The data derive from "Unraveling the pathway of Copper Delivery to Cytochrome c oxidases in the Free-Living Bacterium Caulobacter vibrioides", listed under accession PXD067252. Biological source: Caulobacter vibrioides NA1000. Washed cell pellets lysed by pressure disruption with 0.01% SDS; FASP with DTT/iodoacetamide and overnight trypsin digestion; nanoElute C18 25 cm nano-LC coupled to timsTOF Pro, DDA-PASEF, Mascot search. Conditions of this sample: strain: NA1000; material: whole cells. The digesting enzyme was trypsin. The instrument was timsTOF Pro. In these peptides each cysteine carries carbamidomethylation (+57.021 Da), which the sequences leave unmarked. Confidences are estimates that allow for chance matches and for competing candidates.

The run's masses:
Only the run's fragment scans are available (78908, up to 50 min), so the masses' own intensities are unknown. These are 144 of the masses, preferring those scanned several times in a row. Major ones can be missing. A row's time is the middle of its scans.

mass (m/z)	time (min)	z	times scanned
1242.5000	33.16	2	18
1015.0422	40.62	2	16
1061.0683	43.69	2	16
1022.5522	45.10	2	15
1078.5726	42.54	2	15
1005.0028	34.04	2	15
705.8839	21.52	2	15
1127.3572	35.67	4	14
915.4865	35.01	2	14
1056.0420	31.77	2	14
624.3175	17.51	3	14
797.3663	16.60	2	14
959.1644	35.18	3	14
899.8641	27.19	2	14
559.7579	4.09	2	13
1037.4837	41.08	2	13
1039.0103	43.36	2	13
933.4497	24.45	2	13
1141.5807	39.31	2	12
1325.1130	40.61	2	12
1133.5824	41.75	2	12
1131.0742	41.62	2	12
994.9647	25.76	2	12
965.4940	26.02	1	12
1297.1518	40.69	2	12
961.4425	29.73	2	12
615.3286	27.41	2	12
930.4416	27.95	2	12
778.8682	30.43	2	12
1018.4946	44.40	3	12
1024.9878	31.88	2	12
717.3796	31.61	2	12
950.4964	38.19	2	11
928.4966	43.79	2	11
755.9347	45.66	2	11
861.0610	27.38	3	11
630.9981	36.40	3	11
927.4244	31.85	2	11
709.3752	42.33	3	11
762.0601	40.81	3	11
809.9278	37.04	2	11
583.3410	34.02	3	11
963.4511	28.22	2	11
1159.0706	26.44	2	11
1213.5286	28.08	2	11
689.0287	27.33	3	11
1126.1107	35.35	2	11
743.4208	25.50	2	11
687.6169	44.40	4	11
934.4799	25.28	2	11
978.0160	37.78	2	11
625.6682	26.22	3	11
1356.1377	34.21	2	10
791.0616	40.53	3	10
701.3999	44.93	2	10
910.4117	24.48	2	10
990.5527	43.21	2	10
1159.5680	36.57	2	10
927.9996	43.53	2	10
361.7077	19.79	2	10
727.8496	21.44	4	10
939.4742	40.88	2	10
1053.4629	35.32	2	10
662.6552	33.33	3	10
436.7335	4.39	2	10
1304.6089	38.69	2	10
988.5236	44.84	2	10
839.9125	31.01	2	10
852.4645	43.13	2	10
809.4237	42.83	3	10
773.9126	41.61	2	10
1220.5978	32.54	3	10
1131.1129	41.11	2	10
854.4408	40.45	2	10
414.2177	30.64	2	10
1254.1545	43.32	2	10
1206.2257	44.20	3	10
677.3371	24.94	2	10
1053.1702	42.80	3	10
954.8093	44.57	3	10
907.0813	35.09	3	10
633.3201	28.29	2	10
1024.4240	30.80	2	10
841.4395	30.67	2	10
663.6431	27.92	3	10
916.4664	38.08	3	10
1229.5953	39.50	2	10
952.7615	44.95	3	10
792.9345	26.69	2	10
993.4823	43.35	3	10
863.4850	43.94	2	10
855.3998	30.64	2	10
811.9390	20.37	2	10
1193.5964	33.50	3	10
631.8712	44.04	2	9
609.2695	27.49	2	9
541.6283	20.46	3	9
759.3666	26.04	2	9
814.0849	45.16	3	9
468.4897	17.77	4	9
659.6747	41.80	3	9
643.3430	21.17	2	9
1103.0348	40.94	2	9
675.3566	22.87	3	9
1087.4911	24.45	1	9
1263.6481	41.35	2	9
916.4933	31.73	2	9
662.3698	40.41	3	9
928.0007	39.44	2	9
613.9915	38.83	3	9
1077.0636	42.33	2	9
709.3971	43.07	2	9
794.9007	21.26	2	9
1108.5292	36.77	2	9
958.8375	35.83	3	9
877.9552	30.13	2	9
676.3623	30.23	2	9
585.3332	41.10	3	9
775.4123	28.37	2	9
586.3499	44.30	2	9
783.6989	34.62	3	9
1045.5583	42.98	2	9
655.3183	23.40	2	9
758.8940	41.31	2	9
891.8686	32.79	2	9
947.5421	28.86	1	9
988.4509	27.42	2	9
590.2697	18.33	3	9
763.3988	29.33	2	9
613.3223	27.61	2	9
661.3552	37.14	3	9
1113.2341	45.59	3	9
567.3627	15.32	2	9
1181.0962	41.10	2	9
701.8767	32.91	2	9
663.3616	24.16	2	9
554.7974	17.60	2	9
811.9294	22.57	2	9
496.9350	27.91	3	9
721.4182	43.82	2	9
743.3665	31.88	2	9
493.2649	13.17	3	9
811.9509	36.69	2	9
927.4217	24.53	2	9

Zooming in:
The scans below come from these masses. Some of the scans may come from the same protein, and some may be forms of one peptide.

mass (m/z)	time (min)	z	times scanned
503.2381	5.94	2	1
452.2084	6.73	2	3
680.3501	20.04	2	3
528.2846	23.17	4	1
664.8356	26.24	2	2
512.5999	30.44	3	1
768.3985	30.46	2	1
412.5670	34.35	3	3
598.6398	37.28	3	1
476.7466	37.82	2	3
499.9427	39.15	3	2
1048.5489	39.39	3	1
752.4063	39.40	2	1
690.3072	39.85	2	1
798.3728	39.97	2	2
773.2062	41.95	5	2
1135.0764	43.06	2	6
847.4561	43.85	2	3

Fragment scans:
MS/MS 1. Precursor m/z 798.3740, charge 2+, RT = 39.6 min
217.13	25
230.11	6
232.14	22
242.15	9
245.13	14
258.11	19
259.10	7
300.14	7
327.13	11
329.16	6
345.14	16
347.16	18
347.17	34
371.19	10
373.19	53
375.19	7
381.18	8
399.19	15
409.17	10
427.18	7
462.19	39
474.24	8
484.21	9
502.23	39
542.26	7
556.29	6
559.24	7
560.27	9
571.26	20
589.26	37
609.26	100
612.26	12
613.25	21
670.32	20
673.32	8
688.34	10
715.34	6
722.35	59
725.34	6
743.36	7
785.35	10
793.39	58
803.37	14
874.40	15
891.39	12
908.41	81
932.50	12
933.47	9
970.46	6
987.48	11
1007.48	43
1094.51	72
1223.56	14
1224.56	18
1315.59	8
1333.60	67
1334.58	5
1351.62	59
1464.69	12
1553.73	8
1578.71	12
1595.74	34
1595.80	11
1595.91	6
ID: no confident match
Several fragments fit a peptide of similar m/z: MLQESVDALFDNGR (2+), giving 232.14 [y2], 245.13 [b2], 373.19 [b3], 502.23 [b4], 688.34 [b6], 803.37 [b7], 874.40 [b8], 987.48 [b9]

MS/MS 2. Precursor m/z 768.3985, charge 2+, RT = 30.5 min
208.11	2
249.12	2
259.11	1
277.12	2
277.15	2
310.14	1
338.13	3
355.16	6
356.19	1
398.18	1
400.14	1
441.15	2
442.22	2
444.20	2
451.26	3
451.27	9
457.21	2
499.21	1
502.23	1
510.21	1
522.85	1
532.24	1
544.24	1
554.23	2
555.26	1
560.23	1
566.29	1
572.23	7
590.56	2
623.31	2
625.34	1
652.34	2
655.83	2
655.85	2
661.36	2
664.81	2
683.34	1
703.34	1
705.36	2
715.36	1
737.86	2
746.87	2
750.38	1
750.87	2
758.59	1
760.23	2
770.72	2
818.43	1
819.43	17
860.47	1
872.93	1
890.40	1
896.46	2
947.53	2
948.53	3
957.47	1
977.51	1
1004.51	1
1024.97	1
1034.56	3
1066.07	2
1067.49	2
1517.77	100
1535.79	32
ID: QPEFSKPVGDYIR (0.99)
Identified fragments: 208.11 [b2-18], 338.13 [b3-17], 355.16 [b3], 451.27 [y3], 502.23 [b4], 532.24 [int. PVGDY], 566.29 [y4], 572.23 [b5-17], 623.31 [y5], 655.85 [y11^2], 705.36 [y6-17], 819.43 [y7], 896.46 [b8-17], 947.53 [y8], 1034.56 [y9], 1535.79 [precursor]

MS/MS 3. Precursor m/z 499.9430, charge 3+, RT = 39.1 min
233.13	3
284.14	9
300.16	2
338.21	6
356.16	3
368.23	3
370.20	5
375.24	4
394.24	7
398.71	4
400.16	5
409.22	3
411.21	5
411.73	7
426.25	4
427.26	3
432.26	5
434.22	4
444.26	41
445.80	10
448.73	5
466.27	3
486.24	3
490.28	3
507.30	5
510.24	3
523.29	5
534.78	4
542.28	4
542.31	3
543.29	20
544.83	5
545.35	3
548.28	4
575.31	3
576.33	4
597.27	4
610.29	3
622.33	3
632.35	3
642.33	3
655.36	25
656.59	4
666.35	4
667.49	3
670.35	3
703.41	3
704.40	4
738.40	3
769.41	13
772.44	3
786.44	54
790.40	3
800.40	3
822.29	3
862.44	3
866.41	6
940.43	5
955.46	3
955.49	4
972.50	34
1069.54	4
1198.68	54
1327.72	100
ID: GIELLADWRPTAR (0.99)
Identified fragments: 300.16 [b3], 426.25 [y4-18], 444.26 [y4], 486.24 [int. LADW], 534.78 [y9-17^2], 543.29 [y9^2], 655.36 [y11-18^2], 769.41 [y6-17], 786.44 [y6], 955.46 [y8-17], 972.50 [y8], 1198.68 [y10], 1327.72 [y11]

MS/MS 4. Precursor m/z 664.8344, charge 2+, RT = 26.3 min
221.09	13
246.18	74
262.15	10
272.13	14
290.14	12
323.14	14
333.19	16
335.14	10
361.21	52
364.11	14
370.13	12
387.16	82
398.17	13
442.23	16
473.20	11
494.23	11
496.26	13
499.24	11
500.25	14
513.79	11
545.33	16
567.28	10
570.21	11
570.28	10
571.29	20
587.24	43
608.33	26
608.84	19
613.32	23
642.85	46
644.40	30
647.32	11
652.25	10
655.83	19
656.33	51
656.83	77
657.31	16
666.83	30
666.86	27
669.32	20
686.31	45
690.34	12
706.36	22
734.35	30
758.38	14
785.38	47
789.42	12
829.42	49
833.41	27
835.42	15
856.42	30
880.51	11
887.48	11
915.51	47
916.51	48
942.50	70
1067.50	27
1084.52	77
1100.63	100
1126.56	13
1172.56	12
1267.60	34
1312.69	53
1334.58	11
ID: RDDIAYVYASR (0.99)
Identified fragments: 262.15 [y2], 272.13 [b2], 333.19 [y3], 370.13 [b3-17], 387.16 [b3], 496.26 [y4], 500.25 [b4], 571.29 [b5], 655.83 [precursor-18^2], 734.35 [b6], 758.38 [y6], 829.42 [y7], 833.41 [b7], 942.50 [y8], 1067.50 [b9], 1172.56 [y10]

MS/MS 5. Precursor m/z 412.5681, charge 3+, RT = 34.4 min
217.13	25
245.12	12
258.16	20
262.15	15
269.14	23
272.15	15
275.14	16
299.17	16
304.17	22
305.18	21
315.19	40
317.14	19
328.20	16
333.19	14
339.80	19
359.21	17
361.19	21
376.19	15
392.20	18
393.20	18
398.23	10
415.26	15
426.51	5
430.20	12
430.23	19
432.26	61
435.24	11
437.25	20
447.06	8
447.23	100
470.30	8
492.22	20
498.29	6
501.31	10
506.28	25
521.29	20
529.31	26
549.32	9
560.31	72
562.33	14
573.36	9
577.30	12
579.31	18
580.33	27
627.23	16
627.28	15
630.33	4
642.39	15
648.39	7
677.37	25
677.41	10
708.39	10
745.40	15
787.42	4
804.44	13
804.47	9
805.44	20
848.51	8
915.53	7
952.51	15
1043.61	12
ID: VGKFPFLANSR (0.99)
Identified fragments: 245.12 [y2-17], 262.15 [y2], 272.15 [y5-17^2], 376.19 [y3], 430.20 [y4-17], 432.26 [b4], 447.23 [y4], 529.31 [b5], 560.31 [y5], 630.33 [int. PFLANS], 787.42 [y7-17], 804.44 [y7]

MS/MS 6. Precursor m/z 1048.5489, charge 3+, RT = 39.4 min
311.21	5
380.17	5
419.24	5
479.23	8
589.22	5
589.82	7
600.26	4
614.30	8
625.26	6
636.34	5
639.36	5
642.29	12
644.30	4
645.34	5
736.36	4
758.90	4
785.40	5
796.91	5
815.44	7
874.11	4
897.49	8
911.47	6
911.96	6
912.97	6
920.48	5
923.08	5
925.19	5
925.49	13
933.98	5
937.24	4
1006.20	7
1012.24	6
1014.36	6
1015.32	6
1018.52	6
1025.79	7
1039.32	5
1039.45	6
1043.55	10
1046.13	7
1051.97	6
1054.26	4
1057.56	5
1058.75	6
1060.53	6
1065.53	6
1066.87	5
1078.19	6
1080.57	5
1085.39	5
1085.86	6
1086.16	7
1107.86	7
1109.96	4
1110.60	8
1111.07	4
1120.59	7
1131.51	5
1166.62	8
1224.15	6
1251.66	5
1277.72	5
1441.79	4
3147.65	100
ID: AGHVNYGIIPGVVYTSPEVATVGKTEDELK (0.90)
Identified fragments: 479.23 [b5], 589.82 [b12^2], 625.26 [b6-17], 636.34 [y12-18^2], 639.36 [b13^2], 642.29 [b6], 645.34 [y12^2], 897.49 [a9], 925.49 [b9], 933.98 [y17^2], 1018.52 [y9], 1166.62 [y22^2], 1251.66 [y24^2], 1277.72 [b13]

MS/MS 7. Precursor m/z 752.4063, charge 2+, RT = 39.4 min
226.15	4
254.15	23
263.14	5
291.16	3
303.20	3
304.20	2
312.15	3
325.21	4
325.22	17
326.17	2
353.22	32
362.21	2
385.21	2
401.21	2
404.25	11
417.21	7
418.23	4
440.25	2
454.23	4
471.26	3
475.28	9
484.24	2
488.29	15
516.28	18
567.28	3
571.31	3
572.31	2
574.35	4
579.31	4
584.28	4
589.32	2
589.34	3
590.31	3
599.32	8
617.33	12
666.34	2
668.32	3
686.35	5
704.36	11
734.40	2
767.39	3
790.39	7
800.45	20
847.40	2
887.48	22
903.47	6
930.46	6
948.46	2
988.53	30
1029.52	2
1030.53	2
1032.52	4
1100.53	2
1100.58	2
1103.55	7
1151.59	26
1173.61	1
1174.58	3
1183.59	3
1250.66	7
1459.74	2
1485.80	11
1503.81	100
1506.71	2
ID: PGVVYTSPEVATVGK (0.99)
Identified fragments: 226.15 [a3], 254.15 [b3], 263.14 [int. VY], 303.20 [y3], 325.22 [a4], 326.17 [int. PEV], 353.22 [b4], 362.21 [int. VVY], 401.21 [int. EVAT], 404.25 [y4], 475.28 [y5], 488.29 [a5], 516.28 [b5], 574.35 [y6], 599.32 [b6-18], 617.33 [b6], 686.35 [b7-18], 704.36 [b7], 800.45 [y8], 887.48 [y9], 930.46 [b9], 988.53 [y10], 1029.52 [b10], 1030.53 [b10 isotope], 1151.59 [y11], 1183.59 [b12-18], 1250.66 [y12], 1503.81 [precursor]

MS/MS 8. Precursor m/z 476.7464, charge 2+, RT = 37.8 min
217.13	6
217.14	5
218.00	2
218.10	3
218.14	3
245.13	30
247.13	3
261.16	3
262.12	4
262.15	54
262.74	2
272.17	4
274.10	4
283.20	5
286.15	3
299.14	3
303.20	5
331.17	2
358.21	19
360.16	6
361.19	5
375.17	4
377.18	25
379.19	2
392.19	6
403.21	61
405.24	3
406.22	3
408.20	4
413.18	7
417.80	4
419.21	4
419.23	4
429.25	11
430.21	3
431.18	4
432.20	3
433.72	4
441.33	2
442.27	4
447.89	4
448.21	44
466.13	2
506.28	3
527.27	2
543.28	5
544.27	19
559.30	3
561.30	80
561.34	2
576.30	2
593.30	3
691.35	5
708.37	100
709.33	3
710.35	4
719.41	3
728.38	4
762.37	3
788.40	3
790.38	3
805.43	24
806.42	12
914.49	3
ID: FPFLAN(+0.98)SR (0.99)
Identified fragments: 217.13 [a2], 245.13 [b2], 261.16 [int. FL], 262.15 [y2], 274.10 [int. AN(+0.98)S], 358.21 [int. PFL], 377.18 [y3], 403.21 [y7^2], 429.25 [int. PFLA], 430.21 [y4-18], 448.21 [y4], 543.28 [y5-18], 544.27 [y5-17], 561.30 [y5], 691.35 [b6], 708.37 [y6], 805.43 [y7]

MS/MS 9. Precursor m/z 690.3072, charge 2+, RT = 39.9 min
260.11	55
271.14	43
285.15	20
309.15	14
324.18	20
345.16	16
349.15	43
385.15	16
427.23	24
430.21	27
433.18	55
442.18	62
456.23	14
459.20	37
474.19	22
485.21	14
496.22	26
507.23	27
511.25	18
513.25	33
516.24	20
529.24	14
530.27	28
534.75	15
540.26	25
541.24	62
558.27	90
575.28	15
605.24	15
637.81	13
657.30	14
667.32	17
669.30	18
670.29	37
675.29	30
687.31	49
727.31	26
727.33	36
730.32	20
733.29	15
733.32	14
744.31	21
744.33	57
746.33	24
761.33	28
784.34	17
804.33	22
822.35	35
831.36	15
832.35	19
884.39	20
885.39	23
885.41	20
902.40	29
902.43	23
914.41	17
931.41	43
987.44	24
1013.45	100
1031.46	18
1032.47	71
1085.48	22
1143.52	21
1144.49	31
ID: QAAMGVEGWTMQA (0.99)
Identified fragments: 260.11 [int. MQ], 271.14 [b3], 345.16 [int. GWT], 349.15 [y3], 385.15 [b4-17], 433.18 [y4-17], 442.18 [b5-17], 459.20 [b5], 474.19 [int. EGWT], 530.27 [a6], 540.26 [b6-18], 541.24 [b6-17], 558.27 [b6], 669.30 [b7-18], 670.29 [b7-17], 675.29 [y6-18], 687.31 [b7], 727.31 [b8-17], 744.33 [b8], 804.33 [y7-18], 822.35 [y7], 1013.45 [b10-18], 1031.46 [b10], 1144.49 [b11-18]

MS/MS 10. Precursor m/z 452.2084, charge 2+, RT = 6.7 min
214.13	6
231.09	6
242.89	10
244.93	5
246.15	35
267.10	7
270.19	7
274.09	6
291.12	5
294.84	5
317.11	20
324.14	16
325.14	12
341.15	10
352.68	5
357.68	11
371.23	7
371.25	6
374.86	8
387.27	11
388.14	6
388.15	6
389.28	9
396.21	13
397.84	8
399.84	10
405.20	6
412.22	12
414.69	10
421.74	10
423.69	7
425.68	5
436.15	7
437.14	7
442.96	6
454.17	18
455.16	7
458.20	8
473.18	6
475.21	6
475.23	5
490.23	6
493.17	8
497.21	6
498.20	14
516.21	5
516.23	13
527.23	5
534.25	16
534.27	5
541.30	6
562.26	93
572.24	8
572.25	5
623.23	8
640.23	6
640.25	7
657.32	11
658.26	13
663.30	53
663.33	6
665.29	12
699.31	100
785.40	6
ID: GFHSNDAR (0.99)
Identified fragments: 246.15 [y2], 317.11 [int. SND], 324.14 [b3-18], 341.15 [y6-18^2], 414.69 [y7-18^2], 423.69 [y7^2], 454.17 [int. HSND], 458.20 [y4-17], 475.23 [y4], 562.26 [y5], 640.25 [b6-18], 658.26 [b6], 699.31 [y6]

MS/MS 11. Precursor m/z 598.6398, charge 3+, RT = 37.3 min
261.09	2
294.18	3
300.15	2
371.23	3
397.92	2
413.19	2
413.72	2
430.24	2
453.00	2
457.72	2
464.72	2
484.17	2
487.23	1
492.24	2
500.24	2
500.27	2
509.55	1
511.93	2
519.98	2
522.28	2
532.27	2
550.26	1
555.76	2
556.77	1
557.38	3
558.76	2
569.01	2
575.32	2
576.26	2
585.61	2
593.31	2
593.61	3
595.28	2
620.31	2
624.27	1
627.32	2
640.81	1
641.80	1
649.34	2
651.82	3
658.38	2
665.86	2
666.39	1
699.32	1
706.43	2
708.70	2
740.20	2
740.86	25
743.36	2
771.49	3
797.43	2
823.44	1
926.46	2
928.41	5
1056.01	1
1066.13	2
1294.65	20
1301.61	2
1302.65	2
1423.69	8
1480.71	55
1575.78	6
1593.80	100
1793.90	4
ID: SIIGEPDREMLSTAFK (0.99)
Identified fragments: 294.18 [y2], 300.15 [int. IGE], 371.23 [b4], 500.27 [b5], 555.76 [b10-18^2], 666.39 [y6], 740.86 [y13^2], 797.43 [y7], 926.46 [y8], 1294.65 [y11], 1423.69 [y12], 1480.71 [y13], 1575.78 [y14-18], 1593.80 [y14], 1793.90 [precursor]

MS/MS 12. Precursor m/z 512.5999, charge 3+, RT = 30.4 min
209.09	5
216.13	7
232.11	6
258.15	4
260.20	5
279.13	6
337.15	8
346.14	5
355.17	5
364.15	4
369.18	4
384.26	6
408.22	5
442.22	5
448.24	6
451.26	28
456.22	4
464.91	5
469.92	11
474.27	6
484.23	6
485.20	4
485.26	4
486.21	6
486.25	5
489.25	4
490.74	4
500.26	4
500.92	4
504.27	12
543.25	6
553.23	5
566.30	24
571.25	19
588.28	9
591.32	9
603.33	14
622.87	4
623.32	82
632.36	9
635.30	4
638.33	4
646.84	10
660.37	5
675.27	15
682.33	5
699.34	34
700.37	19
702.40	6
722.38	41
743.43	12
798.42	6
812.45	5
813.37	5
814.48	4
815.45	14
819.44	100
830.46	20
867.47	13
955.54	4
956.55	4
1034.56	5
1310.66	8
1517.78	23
The same neutral mass as scan 2, in a different charge state and at about the same time. Recurring here: that scan's b3, y3, y4, y5, y7 and y9.
ID: QPEFSKPVGDYIR (0.99)
Identified fragments: 209.09 [b2-17], 216.13 [int. SK], 337.15 [b3-18], 355.17 [b3], 369.18 [int. PVGD], 448.24 [b8-18^2], 451.26 [y3], 469.92 [y12^3], 474.27 [y8^2], 484.23 [b4-18], 485.20 [b4-17], 566.30 [y4], 571.25 [b5-18], 591.32 [y10^2], 623.32 [y5], 646.84 [y11-18^2], 699.34 [b6-18], 722.38 [y6], 819.44 [y7], 1034.56 [y9], 1310.66 [y11]

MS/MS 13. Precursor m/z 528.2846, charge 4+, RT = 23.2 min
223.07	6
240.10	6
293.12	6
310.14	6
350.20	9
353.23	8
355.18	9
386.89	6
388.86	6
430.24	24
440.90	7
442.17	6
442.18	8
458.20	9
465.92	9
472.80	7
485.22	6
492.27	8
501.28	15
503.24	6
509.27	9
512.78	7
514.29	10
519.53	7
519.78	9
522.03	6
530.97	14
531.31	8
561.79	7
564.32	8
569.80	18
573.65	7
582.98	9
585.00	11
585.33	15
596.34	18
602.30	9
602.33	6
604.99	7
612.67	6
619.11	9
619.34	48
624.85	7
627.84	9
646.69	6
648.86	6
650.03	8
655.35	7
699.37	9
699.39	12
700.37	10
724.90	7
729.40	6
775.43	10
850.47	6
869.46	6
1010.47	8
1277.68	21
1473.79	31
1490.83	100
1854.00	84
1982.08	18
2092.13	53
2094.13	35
ID: QQTYVPVRPGREPTASAPR (0.99)
Identified fragments: 240.10 [b2-17], 350.20 [y7^2], 430.24 [y4], 501.28 [y5], 569.80 [y11^2], 585.00 [y16^3], 602.30 [b5-18], 602.33 [y6], 699.37 [y7], 1277.68 [y12-17], 1473.79 [y14-17], 1490.83 [y14], 1854.00 [y17], 1982.08 [y18]

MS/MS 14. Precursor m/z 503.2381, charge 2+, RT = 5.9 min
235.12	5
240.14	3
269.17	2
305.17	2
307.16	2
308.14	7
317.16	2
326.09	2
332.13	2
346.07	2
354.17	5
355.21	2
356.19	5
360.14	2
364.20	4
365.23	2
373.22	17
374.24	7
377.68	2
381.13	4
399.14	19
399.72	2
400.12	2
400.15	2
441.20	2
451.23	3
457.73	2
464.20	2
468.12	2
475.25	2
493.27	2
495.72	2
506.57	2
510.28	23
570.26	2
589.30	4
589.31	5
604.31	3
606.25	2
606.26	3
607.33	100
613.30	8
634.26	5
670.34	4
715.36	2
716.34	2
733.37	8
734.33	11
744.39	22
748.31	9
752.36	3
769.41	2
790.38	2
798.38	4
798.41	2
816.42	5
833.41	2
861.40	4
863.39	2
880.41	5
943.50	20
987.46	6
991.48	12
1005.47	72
ID: TCHPHPTR (0.99)
Identified fragments: 235.12 [int. HP], 355.21 [y3-18], 356.19 [y3-17], 373.22 [y3], 381.13 [b3-18], 399.14 [b3], 510.28 [y4], 607.33 [y5], 744.39 [y6], 1005.47 [precursor]

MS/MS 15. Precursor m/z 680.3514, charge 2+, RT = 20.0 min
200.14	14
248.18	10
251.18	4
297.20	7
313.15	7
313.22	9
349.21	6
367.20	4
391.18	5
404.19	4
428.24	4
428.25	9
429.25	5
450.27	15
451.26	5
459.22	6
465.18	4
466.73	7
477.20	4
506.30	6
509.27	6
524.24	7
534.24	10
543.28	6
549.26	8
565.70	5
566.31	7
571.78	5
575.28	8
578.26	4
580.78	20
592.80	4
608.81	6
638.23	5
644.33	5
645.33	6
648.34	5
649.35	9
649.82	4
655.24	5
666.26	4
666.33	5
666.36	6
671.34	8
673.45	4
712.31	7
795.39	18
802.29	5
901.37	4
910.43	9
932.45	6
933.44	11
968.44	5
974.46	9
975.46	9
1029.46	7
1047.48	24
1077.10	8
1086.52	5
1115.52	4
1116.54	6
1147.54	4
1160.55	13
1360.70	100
ID: AKIN(+0.98)HETDGFVK (0.99)
Identified fragments: 200.14 [b2], 313.22 [b3], 428.25 [b4], 450.27 [y4], 466.73 [y8^2], 524.24 [y9^2], 549.26 [b10-17^2], 571.78 [y10-18^2], 580.78 [y10^2], 648.34 [y6-18], 666.33 [y6], 671.34 [precursor-18^2], 795.39 [b7], 910.43 [b8], 932.45 [y8], 1029.46 [y9-18], 1047.48 [y9], 1160.55 [y10]

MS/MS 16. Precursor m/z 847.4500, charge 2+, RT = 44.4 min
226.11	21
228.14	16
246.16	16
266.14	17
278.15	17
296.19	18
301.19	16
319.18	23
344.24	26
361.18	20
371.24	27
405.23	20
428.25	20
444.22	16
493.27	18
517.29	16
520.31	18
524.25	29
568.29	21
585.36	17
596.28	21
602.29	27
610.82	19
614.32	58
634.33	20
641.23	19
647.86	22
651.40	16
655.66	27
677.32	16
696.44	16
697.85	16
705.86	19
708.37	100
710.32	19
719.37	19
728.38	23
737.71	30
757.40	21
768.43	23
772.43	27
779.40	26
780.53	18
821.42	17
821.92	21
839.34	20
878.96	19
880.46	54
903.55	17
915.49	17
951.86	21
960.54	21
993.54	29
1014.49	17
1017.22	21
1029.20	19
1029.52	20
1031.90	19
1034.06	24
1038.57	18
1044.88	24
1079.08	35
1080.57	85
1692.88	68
ID: AIVSGWSITALAYDAR (0.99)
Identified fragments: 361.18 [y3], 428.25 [b5], 524.25 [y4], 614.32 [b6], 705.86 [y13^2], 708.37 [y6], 779.40 [y7], 880.46 [y8], 915.49 [b9], 993.54 [y9], 1080.57 [y10]

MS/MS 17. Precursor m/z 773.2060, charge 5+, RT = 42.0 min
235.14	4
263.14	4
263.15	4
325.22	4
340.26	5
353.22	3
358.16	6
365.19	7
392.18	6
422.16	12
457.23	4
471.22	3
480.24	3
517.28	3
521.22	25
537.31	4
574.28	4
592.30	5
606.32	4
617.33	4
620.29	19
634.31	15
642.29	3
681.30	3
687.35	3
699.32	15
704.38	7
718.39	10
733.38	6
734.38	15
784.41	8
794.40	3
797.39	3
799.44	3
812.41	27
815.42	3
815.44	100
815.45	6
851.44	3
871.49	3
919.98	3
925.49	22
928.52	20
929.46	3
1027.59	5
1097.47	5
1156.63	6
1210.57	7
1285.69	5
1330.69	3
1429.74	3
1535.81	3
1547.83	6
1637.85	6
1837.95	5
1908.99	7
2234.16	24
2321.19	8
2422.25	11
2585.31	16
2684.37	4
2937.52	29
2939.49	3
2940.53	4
ID: AGHVNYGIIPGVVYTSPEVATVGKTEDELKAEGVAYK (0.90)
Identified fragments: 353.22 [int. PGVV], 358.16 [int. DEL], 365.19 [b4], 537.31 [y5], 617.33 [int. PGVVYT], 699.32 [b7], 784.41 [a8], 794.40 [b8-18], 812.41 [b8], 925.49 [b9], 1637.85 [y15], 1837.95 [y17], 1908.99 [y18], 2234.16 [y21], 2321.19 [y22], 2422.25 [y23], 2585.31 [y24], 2684.37 [y25], 2937.52 [y28]

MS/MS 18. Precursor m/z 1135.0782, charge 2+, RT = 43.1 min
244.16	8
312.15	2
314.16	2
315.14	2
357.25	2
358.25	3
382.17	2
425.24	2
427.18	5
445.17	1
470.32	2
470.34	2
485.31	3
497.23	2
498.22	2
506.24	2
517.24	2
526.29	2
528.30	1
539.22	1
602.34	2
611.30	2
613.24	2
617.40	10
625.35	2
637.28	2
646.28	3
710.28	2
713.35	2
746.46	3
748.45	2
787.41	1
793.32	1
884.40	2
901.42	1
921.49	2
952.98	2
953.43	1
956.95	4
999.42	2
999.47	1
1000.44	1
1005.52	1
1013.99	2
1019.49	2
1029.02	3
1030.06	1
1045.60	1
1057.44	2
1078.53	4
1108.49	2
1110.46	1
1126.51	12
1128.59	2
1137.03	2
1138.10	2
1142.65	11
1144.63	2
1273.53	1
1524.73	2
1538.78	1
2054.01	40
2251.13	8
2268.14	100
ID: no confident match
Several fragments fit a peptide of similar m/z: ITPDVDADGNQPEAVEFLIPK (2+), giving 357.25 [y3], 526.29 [b5], 617.40 [y5], 884.40 [b9], 1126.51 [b11], 1142.65 [y10], 2054.01 [y19]

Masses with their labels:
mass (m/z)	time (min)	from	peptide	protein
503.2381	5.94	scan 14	TCHPHPTR	Dihydrolipoyl dehydrogenase (A0A0H3C3C8)
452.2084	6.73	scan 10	GFHSNDAR	TonB-dependent receptor (A0A0H3C6R8)
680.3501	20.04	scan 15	AKIN(+0.98)HETDGFVK	Dihydrolipoyl dehydrogenase (A0A0H3C3C8)
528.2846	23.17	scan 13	QQTYVPVRPGREPTASAPR	CHASE2 membrane receptor (A0A0H3C5X1)
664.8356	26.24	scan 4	RDDIAYVYASR	TonB-dependent receptor (A0A0H3C6R8)
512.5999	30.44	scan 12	QPEFSKPVGDYIR	Membrane-bound lytic murein transglycosylase B (A0A0H3CBK3)
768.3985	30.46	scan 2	QPEFSKPVGDYIR	Membrane-bound lytic murein transglycosylase B (A0A0H3CBK3)
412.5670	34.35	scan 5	VGKFPFLANSR	Dihydrolipoyl dehydrogenase (A0A0H3C3C8)
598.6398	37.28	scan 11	SIIGEPDREMLSTAFK	CHASE2 membrane receptor (A0A0H3C5X1)
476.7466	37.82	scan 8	FPFLAN(+0.98)SR	Dihydrolipoyl dehydrogenase (A0A0H3C3C8)
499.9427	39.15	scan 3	GIELLADWRPTAR	TonB-dependent receptor (A0A0H3C6R8)
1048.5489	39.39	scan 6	AGHVNYGIIPGVVYTSPEVATVGKTEDELK	Dihydrolipoyl dehydrogenase (A0A0H3C3C8)
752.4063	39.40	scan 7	PGVVYTSPEVATVGK	Dihydrolipoyl dehydrogenase (A0A0H3C3C8)
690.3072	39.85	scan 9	QAAMGVEGWTMQA	Dihydrolipoyl dehydrogenase (A0A0H3C3C8)
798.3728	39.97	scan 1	unknown	-
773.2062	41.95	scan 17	AGHVNYGIIPGVVYTSPEVATVGKTEDELKAEGVAYK	Dihydrolipoyl dehydrogenase (A0A0H3C3C8)
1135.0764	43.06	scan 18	unknown	-
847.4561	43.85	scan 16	AIVSGWSITALAYDAR	TonB-dependent receptor (A0A0H3C6R8)

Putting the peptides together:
- Scans 3, 4, 10 and 16: 4 peptides of TonB-dependent receptor (CCNA_01203, A0A0H3C6R8). These scans cover residues 215-230, 437-444, 515-527 and 620-630 of its 660 residues.
- Scans 5, 6, 7, 8, 9, 14, 15 and 17: 8 peptides of Dihydrolipoyl dehydrogenase (CCNA_00346, A0A0H3C3C8). These scans cover residues 339-398, 441-448 and 454-466 of its 466 residues.
- Scans 11 and 13: 2 peptides of CHASE2 membrane receptor (CCNA_00635, A0A0H3C5X1). These scans cover residues 48-63 and 88-106 of its 491 residues.